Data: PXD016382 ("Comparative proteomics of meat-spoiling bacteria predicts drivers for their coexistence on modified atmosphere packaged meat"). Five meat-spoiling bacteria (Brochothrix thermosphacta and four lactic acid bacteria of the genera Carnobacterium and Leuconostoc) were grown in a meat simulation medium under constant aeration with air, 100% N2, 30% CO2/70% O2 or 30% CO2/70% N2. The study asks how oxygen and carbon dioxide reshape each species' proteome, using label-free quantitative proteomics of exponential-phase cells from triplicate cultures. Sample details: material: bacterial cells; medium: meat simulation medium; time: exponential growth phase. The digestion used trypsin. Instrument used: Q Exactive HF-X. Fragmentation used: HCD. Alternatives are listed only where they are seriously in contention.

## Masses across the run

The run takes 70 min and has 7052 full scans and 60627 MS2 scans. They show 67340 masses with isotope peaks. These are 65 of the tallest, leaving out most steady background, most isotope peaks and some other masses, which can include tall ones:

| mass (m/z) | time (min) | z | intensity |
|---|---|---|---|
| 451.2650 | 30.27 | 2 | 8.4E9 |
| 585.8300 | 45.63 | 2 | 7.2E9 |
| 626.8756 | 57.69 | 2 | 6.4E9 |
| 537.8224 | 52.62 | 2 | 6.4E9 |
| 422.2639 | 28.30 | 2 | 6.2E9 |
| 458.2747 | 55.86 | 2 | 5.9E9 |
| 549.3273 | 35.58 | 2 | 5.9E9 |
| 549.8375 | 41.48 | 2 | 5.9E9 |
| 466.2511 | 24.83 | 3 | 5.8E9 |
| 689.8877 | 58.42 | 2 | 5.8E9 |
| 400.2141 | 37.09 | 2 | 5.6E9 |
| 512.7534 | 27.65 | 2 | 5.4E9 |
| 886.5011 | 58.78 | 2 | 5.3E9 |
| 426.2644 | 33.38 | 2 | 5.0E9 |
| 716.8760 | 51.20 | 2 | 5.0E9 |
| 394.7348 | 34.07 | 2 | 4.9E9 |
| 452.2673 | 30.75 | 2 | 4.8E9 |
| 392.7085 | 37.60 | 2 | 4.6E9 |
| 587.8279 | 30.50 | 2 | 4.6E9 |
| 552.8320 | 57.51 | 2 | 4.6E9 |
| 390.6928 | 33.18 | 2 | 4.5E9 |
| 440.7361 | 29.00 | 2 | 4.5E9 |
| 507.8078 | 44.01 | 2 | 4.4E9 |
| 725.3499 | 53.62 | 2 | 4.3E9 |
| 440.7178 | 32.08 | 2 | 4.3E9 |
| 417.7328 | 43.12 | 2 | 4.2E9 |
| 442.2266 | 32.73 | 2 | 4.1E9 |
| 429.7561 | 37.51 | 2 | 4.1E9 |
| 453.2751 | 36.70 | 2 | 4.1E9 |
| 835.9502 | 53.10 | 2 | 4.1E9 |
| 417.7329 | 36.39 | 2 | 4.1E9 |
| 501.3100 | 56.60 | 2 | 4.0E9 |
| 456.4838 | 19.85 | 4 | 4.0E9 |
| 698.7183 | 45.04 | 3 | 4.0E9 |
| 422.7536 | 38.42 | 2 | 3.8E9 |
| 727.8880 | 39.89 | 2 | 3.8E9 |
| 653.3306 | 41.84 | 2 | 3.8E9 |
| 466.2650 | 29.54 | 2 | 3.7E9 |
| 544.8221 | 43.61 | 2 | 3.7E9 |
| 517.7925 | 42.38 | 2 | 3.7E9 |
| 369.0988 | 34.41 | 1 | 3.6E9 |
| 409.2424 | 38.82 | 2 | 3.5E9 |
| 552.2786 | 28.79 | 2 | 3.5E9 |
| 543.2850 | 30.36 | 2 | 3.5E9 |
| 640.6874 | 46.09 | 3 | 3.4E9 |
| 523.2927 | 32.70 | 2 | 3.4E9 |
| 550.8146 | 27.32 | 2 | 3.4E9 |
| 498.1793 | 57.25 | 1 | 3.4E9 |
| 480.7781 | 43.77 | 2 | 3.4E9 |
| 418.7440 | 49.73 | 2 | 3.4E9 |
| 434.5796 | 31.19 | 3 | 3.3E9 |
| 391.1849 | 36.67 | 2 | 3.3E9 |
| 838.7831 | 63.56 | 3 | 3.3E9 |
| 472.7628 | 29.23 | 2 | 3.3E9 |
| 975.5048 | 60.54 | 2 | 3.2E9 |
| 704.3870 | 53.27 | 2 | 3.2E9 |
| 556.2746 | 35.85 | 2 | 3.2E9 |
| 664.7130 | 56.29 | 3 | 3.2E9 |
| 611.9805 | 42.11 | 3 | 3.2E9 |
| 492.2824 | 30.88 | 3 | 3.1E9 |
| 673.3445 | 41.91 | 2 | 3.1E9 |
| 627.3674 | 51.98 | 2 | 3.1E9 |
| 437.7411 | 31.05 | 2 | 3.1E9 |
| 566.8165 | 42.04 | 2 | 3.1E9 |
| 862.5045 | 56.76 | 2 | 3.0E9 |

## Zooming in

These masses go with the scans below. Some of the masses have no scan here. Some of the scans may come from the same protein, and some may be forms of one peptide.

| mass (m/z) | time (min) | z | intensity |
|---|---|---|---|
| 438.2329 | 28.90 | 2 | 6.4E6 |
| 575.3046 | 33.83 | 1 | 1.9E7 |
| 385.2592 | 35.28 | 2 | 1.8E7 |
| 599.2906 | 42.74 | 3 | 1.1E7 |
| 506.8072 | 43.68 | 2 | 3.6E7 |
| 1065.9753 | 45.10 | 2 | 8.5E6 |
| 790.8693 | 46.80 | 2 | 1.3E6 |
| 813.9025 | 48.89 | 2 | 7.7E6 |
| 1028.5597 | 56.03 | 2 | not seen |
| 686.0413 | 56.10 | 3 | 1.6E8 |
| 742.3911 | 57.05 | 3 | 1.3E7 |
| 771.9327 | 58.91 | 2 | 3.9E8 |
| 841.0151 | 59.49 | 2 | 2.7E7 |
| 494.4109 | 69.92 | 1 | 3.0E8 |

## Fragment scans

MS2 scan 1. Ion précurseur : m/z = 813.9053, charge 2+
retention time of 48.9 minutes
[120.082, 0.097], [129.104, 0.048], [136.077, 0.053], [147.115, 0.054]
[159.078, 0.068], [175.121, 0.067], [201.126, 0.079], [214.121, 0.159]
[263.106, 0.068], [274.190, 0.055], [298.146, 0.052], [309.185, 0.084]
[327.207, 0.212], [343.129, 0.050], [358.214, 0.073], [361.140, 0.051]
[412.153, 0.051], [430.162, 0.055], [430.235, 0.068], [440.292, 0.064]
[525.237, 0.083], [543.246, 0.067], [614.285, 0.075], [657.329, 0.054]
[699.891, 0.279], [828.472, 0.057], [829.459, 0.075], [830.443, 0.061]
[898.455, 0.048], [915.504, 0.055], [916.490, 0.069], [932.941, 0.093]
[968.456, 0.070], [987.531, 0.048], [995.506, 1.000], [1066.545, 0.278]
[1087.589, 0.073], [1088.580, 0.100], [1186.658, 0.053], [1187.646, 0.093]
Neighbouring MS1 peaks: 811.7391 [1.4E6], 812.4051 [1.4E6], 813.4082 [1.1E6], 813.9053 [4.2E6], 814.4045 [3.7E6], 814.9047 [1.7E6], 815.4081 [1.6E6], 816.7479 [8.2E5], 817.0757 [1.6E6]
Candidate: SASDSLAPGGFYAEVR
Chance of being right: 90%
Alternative assignments: n/a
From: CamS family sex pheromone protein (KII88_06950, A0AB35G0G3)
Interpreted peaks: 120.082 [imm(F)] | 136.077 [imm(Y)] | 159.078 [b2] | 175.121 [y1] | 201.126 [internal-SL] | 274.190 [y2] | 343.129 [b4-18] | 361.140 [b4] | 430.162 [b5-18] | 543.246 [b6-18] | 614.285 [b7-18] | 898.455 [y8] | 995.506 [y9] | 1066.545 [y10]

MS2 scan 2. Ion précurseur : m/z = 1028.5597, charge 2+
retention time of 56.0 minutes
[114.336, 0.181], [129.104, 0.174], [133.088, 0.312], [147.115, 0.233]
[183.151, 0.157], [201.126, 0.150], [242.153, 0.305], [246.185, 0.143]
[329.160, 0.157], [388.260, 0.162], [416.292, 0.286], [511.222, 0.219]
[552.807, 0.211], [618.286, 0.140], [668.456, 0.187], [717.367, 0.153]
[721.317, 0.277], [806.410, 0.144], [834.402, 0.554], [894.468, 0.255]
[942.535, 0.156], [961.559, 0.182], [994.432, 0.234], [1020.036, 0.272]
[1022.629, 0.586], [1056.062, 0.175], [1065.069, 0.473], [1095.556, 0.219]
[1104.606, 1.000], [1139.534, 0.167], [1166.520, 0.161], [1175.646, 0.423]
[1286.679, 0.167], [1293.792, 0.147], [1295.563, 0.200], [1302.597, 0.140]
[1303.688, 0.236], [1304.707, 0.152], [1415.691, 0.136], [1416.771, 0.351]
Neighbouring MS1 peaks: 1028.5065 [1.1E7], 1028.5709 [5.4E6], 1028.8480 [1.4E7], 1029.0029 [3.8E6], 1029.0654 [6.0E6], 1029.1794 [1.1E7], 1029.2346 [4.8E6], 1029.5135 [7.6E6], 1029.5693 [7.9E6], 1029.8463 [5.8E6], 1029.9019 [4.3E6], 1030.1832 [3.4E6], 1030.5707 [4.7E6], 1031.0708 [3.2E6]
Candidate: GDRPLEGALADFQNGVGLVK
Chance of being right: 90%
Alternative assignments: n/a
From: Exodeoxyribonuclease 7 small subunit (xseB, A0AB35G0P5)
Interpreted peaks: 129.104 [y1-18] | 147.115 [y1] | 246.185 [y2] | 329.160 [b3] | 416.292 [y4] | 942.535 [y18^2] | 961.559 [y9] | 1020.036 [prec-17^2] | 1095.556 [b11]

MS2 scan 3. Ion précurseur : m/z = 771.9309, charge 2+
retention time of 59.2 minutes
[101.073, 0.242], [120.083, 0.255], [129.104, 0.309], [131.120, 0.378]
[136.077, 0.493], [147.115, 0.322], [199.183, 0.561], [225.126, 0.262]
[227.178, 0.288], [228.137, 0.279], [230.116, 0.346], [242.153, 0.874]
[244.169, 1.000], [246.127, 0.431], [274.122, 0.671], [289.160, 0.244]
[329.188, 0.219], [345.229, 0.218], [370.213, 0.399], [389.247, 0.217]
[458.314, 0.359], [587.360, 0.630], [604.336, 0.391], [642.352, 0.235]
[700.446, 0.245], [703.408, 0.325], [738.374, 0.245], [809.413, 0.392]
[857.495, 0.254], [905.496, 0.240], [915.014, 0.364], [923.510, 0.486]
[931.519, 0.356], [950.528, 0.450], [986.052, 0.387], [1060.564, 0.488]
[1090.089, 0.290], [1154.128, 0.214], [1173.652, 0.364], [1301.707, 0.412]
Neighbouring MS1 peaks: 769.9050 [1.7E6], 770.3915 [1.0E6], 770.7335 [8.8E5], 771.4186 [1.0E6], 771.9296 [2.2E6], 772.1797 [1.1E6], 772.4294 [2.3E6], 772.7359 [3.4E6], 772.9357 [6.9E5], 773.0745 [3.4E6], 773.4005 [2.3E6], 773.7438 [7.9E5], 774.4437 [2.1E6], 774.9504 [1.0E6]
Candidate: LQQLEDIVSQLEK
Chance of being right: 99%
Alternative assignments: n/a
From: Exodeoxyribonuclease 7 small subunit (xseB, A0AB35G0P5)
Interpreted peaks: 101.073 [imm(Q)] | 129.104 [y1-18] | 147.115 [y1] | 225.126 [b2-17] | 242.153 [b2] | 329.188 [internal-SQL] | 370.213 [b3] | 389.247 [y3] | 604.336 [y5] | 642.352 [y11-18^2] | 703.408 [y6] | 931.519 [y8] | 1060.564 [y9] | 1173.652 [y10] | 1301.707 [y11]

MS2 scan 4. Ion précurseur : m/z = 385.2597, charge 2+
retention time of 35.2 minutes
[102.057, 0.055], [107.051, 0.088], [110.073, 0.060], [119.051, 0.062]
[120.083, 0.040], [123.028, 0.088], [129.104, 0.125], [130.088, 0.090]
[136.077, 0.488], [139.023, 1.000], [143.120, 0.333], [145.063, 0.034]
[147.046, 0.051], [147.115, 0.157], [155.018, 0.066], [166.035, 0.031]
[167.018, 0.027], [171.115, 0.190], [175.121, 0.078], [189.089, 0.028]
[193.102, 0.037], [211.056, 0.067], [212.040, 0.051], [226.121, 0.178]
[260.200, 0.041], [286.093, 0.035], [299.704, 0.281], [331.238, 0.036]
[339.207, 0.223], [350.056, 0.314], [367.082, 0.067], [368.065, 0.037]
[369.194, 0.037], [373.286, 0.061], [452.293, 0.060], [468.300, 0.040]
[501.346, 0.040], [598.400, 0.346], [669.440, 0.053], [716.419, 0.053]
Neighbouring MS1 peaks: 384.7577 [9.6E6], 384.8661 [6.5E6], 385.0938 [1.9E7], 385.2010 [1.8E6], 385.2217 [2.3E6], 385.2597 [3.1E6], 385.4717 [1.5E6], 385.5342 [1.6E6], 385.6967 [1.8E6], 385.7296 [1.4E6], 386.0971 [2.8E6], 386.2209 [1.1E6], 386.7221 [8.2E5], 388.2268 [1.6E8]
Candidate: VAPQIIK at M+1
Chance of being right: 99%
Alternative assignments: n/a
From: CamS family sex pheromone protein (KII88_06950, A0AB35G0G3)
Interpreted peaks: 129.104 [y1-18] | 130.088 [y1-17] | 143.120 [a2] | 147.115 [y1] | 171.115 [b2] | 260.200 [y2] | 299.704 [y5^2] | 339.207 [internal-PQI] | 373.286 [y3] | 452.293 [internal-PQII] | 501.346 [y4] | 598.400 [y5] | 669.440 [y6]

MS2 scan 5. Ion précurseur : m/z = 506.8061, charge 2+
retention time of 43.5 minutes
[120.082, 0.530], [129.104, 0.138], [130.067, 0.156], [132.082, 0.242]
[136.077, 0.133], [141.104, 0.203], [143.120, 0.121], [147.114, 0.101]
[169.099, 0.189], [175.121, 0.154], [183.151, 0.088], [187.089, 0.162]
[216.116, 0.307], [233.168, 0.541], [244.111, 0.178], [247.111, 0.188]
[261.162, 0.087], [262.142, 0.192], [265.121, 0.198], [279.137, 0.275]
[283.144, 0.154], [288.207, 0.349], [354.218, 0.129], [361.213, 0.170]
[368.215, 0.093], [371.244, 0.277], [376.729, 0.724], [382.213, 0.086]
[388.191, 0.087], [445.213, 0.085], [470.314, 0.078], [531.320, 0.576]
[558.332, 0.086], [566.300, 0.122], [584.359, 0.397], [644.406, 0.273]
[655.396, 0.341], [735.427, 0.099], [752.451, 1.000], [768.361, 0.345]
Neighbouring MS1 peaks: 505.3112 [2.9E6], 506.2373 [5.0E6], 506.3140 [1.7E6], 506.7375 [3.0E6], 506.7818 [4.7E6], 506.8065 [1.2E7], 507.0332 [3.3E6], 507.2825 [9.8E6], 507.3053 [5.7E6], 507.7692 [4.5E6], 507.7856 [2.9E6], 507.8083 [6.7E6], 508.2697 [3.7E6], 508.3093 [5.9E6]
Candidate: FLPANVPVR
Chance of being right: 99%
Alternative assignments: n/a
From: CamS family sex pheromone protein (KII88_06950, A0AB35G0G3)
Interpreted peaks: 120.082 [imm(F)] | 141.104 [internal-PA-28] | 169.099 [internal-PA] | 175.121 [y1] | 233.168 [a2] | 261.162 [b2] | 283.144 [internal-PAN] | 354.218 [y3-17] | 368.215 [y7-17^2] | 371.244 [y3] | 376.729 [y7^2] | 382.213 [internal-PANV] | 470.314 [y4] | 584.359 [y5] | 655.396 [y6] | 735.427 [y7-17] | 752.451 [y7]

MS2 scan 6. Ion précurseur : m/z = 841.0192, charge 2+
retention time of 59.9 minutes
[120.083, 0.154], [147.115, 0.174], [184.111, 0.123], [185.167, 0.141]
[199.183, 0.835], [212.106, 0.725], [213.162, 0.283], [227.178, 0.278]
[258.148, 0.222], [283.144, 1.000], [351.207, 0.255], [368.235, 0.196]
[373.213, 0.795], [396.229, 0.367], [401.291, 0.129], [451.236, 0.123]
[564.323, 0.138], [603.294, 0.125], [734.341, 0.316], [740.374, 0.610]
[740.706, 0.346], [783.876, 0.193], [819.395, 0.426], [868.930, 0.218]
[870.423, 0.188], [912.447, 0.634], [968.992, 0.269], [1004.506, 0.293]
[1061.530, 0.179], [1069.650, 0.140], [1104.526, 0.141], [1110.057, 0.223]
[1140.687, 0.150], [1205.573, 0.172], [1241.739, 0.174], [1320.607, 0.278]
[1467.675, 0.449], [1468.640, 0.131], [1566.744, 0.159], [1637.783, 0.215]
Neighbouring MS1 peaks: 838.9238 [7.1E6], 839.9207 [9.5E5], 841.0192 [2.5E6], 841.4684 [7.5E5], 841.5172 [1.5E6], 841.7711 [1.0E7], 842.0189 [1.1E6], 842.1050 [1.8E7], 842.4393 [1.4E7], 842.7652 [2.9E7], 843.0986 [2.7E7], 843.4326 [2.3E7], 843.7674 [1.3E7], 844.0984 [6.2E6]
Candidate: IVVQTANELQAILIR
Chance of being right: 90%
Alternative assignments: n/a
From: CamS family sex pheromone protein (KII88_06950, A0AB35G0G3)
Interpreted peaks: 185.167 [a2] | 213.162 [b2] | 401.291 [y3] | 1069.650 [y9] | 1140.687 [y10] | 1241.739 [y11]

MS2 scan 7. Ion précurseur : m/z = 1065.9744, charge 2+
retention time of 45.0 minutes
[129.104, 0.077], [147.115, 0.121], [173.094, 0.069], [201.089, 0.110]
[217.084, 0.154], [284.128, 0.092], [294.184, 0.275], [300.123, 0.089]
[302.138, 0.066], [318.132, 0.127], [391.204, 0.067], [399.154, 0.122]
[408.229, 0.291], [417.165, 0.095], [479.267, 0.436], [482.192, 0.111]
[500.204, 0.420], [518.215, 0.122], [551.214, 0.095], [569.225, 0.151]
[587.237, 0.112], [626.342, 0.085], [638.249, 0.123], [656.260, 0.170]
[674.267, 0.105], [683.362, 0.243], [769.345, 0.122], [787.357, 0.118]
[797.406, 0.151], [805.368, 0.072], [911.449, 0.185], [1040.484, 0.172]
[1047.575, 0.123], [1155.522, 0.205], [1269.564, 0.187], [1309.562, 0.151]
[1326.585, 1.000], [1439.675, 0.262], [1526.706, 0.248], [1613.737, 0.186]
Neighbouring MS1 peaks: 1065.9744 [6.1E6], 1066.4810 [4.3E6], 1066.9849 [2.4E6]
Candidate: EATDTSSLGNDENNGFANFK
Chance of being right: 99%
Alternative assignments: n/a
From: CamS family sex pheromone protein (KII88_06950, A0AB35G0G3)
Interpreted peaks: 129.104 [y1-18] | 147.115 [y1] | 173.094 [a2] | 201.089 [b2] | 217.084 [internal-TD] | 284.128 [b3-18] | 294.184 [y2] | 300.123 [internal-TDT-18] | 302.138 [b3] | 318.132 [internal-TDT] | 391.204 [y3-17] | 399.154 [b4-18] | 408.229 [y3] | 417.165 [b4] | 479.267 [y4] | 500.204 [b5-18] | 518.215 [b5] | 587.237 [b6-18] | 626.342 [y5] | 674.267 [b7-18] | 683.362 [y6] | 787.357 [b8-18] | 797.406 [y7] | 805.368 [b8] | 911.449 [y8] | 1040.484 [y9] | 1155.522 [y10] | 1269.564 [y11] | 1309.562 [y12-17] | 1326.585 [y12] | 1439.675 [y13] | 1526.706 [y14] | 1613.737 [y15]

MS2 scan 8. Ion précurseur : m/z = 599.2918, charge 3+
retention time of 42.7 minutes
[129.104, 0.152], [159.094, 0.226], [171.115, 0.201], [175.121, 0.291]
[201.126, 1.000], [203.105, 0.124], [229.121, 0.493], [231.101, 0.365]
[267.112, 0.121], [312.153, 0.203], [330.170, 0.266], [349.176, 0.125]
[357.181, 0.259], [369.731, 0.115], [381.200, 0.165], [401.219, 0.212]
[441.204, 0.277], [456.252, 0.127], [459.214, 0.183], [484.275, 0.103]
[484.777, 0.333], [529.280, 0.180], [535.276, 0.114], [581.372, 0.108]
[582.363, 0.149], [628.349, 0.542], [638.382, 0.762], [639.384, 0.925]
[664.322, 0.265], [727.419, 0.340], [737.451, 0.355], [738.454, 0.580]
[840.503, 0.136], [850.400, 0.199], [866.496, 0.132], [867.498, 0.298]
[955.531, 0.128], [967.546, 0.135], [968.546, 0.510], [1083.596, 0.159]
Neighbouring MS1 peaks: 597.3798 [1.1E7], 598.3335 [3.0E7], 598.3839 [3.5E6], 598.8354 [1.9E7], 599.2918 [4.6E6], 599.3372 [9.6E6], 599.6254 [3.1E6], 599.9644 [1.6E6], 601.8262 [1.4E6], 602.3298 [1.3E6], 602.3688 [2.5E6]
Candidate: SKQGTDLSEWSDISDK
Chance of being right: 90%
Alternative assignments: n/a
From: CamS family sex pheromone protein (KII88_06950, A0AB35G0G3)
Interpreted peaks: 159.094 [imm(W)] | 349.176 [y3] | 357.181 [b7-17^2] | 401.219 [b4] | 664.322 [y6] | 850.400 [y7]

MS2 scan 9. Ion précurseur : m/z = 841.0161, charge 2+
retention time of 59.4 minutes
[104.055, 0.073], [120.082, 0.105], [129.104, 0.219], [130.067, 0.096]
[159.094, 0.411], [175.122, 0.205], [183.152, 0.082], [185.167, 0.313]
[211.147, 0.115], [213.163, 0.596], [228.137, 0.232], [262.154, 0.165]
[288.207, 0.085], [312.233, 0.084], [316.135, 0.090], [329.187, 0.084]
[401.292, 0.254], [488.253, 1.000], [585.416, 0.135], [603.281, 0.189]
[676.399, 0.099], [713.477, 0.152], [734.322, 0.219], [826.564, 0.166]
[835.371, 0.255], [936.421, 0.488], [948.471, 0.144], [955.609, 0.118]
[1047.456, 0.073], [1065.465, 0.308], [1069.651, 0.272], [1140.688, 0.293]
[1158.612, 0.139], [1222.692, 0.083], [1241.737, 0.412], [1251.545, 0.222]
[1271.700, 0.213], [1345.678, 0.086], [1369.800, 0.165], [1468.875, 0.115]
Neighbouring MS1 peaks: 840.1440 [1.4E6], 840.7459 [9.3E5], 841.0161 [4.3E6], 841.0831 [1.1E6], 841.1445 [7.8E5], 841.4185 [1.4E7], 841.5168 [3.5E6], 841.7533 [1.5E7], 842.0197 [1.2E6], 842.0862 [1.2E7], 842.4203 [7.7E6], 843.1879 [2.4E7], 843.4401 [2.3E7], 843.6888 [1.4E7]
The same precursor as scan 6 and at about the same time. Recurring here: scan 6's b2, y3, y9, y10 and y11.
Candidate: IVVQTANELQAILIR
Chance of being right: 99%
Alternative assignments: n/a
From: CamS family sex pheromone protein (KII88_06950, A0AB35G0G3)
Interpreted peaks: 175.122 [y1] | 185.167 [a2] | 213.163 [b2] | 228.137 [internal-VQ] | 288.207 [y2] | 312.233 [b3] | 329.187 [internal-VQT] | 401.292 [y3] | 585.416 [y5] | 676.399 [y12-18^2] | 713.477 [y6] | 826.564 [y7] | 955.609 [y8] | 1069.651 [y9] | 1140.688 [y10] | 1241.737 [y11] | 1369.800 [y12] | 1468.875 [y13]

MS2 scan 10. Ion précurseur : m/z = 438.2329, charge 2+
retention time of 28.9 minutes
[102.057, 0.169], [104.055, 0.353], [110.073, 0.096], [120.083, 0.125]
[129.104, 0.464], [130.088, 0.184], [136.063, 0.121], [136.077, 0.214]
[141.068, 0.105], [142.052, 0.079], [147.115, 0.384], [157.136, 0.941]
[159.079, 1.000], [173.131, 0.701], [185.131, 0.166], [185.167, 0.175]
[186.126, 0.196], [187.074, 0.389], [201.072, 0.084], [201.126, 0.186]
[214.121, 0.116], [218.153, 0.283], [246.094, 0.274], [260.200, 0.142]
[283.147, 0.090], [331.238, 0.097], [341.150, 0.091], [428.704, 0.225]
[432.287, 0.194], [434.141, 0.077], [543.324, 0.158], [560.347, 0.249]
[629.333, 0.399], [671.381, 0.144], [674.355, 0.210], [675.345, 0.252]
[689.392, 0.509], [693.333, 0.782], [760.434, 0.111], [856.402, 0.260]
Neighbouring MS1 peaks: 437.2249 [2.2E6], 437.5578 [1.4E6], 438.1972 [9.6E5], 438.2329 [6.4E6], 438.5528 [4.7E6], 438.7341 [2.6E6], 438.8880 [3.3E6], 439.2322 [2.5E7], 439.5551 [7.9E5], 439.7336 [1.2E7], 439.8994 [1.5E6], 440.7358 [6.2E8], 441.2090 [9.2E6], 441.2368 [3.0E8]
Candidate: N(+0.98)AEQTLAK
Chance of being right: 99%
Alternative assignments: n/a
From: Exodeoxyribonuclease 7 small subunit (xseB, A0AB35G0P5)
Interpreted peaks: 102.057 [imm(E)] | 129.104 [y1-18] | 130.088 [y1-17] | 147.115 [y1] | 159.079 [a2] | 187.074 [b2] | 201.126 [y2-17] | 218.153 [y2] | 331.238 [y3] | 432.287 [y4] | 543.324 [y5-17] | 560.347 [y5] | 671.381 [y6-18] | 689.392 [y6] | 760.434 [y7]

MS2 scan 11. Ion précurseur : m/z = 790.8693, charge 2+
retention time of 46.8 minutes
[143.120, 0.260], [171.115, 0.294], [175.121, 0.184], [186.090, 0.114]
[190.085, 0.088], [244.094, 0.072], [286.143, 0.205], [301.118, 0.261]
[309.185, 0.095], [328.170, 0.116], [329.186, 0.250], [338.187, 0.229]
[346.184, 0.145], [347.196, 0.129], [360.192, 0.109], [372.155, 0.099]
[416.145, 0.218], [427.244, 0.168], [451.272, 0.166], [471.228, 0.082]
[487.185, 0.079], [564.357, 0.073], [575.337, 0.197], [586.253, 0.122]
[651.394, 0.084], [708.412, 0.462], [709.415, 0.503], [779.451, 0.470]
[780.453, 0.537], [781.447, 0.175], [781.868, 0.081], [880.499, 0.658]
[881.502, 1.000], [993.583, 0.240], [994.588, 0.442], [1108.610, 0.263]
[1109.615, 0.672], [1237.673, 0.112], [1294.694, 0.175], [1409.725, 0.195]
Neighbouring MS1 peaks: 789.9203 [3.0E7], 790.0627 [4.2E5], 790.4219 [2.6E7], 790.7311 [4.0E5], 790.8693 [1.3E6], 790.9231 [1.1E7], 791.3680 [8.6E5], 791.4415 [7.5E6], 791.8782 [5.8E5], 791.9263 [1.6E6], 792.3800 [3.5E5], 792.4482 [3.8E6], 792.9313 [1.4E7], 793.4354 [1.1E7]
Candidate: unidentified

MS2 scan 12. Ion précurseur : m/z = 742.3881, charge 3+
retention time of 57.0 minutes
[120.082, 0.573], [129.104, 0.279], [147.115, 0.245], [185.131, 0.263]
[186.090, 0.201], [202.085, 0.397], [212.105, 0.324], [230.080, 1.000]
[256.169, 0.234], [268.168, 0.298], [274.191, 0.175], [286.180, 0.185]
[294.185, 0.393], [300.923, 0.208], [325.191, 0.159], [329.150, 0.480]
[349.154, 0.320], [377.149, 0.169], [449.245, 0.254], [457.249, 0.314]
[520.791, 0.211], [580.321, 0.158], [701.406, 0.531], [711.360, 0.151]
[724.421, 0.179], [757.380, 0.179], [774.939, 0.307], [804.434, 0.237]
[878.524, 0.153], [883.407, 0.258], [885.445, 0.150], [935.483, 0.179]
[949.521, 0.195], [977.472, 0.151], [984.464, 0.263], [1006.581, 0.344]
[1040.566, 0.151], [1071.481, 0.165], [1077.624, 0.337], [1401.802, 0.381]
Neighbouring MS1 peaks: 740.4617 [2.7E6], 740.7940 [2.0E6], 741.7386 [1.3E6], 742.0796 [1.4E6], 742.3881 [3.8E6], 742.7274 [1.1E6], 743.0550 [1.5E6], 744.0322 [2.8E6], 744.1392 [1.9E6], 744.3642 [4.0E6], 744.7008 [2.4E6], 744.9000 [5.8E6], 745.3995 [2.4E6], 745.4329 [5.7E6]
Candidate: NDVSNFFPNIAGATAVANFKK
Chance of being right: 90%
Alternative assignments: n/a
From: CamS family sex pheromone protein (KII88_06950, A0AB35G0G3)
Interpreted peaks: 120.082 [imm(F)] | 129.104 [y1-18] | 147.115 [y1] | 185.131 [internal-IA] | 186.090 [internal-AN] | 202.085 [a2] | 212.105 [internal-PN] | 230.080 [b2] | 325.191 [internal-PNI] | 329.150 [b3] | 349.154 [internal-SNF] | 701.406 [y14^2] | 774.939 [y15^2] | 878.524 [y8] | 1006.581 [y10] | 1077.624 [y11] | 1401.802 [y14]

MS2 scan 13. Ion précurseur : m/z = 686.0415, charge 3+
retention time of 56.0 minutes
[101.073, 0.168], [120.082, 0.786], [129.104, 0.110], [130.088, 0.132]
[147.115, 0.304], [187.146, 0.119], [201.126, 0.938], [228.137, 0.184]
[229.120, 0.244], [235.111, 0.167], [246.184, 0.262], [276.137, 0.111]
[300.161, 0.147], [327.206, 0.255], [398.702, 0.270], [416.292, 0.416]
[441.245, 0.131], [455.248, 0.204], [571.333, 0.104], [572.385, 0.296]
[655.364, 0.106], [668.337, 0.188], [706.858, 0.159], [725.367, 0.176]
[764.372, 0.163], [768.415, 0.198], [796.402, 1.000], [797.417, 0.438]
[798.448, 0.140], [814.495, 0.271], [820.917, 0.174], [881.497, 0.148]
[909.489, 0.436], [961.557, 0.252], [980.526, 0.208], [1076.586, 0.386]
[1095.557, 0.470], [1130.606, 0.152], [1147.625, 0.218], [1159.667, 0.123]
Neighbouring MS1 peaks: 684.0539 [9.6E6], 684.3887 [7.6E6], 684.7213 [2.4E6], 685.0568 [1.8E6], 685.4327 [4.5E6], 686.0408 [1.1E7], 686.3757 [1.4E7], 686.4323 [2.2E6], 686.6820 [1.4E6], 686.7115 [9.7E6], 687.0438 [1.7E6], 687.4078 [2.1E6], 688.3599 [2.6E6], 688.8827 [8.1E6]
The same neutral mass as scan 2, at another charge and at about the same time. Shared peaks include scan 2's b11, y1, y2, y4 and y9.
Candidate: GDRPLEGALADFQNGVGLVK
Chance of being right: 99%
Alternative assignments: n/a
From: Exodeoxyribonuclease 7 small subunit (xseB, A0AB35G0P5)
Interpreted peaks: 101.073 [imm(Q)] | 120.082 [imm(F)] | 129.104 [y1-18] | 130.088 [y1-17] | 147.115 [y1] | 246.184 [y2] | 276.137 [internal-FQ] | 300.161 [internal-LEG] | 327.206 [internal-GVGL] | 398.702 [b8^2] | 416.292 [y4] | 455.248 [b9^2] | 572.385 [y6] | 725.367 [b7] | 768.415 [a8] | 796.402 [b8] | 814.495 [y8] | 820.917 [b16^2] | 881.497 [a9] | 909.489 [b9] | 961.557 [y9] | 980.526 [b10] | 1076.586 [y10] | 1095.557 [b11] | 1130.606 [y11-17] | 1147.625 [y11]

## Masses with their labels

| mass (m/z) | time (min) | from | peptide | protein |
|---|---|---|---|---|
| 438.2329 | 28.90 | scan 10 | N(+0.98)AEQTLAK | xseB |
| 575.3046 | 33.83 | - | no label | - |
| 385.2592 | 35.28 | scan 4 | VAPQIIK at M+1 | CamS family sex pheromone protein (A0AB35G0G3) |
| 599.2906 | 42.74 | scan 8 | SKQGTDLSEWSDISDK | CamS family sex pheromone protein (A0AB35G0G3) |
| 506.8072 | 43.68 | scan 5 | FLPANVPVR | CamS family sex pheromone protein (A0AB35G0G3) |
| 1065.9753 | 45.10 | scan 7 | EATDTSSLGNDENNGFANFK | CamS family sex pheromone protein (A0AB35G0G3) |
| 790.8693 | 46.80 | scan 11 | no label | - |
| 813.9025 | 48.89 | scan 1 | SASDSLAPGGFYAEVR | CamS family sex pheromone protein (A0AB35G0G3) |
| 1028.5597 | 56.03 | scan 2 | GDRPLEGALADFQNGVGLVK | xseB |
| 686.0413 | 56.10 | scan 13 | GDRPLEGALADFQNGVGLVK | xseB |
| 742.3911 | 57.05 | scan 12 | NDVSNFFPNIAGATAVANFKK | CamS family sex pheromone protein (A0AB35G0G3) |
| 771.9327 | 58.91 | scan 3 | LQQLEDIVSQLEK | xseB |
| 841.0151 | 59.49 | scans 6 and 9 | IVVQTANELQAILIR | CamS family sex pheromone protein (A0AB35G0G3) |
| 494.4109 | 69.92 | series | likely a PEG-type polymer or detergent, one of a series with steps of C2H4O | - |

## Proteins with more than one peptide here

- Scans 1, 4, 5, 6, 7, 8, 9 and 12: 7 peptides of CamS family sex pheromone protein (KII88_06950, A0AB35G0G3). These scans cover residues 204-210, 232-263, 270-310 and 344-367 of its 380 residues.
- Scans 2, 3, 10 and 13: 3 peptides of Exodeoxyribonuclease 7 small subunit (xseB, A0AB35G0P5). These scans cover residues 11-43 and 51-58 of its 74 residues.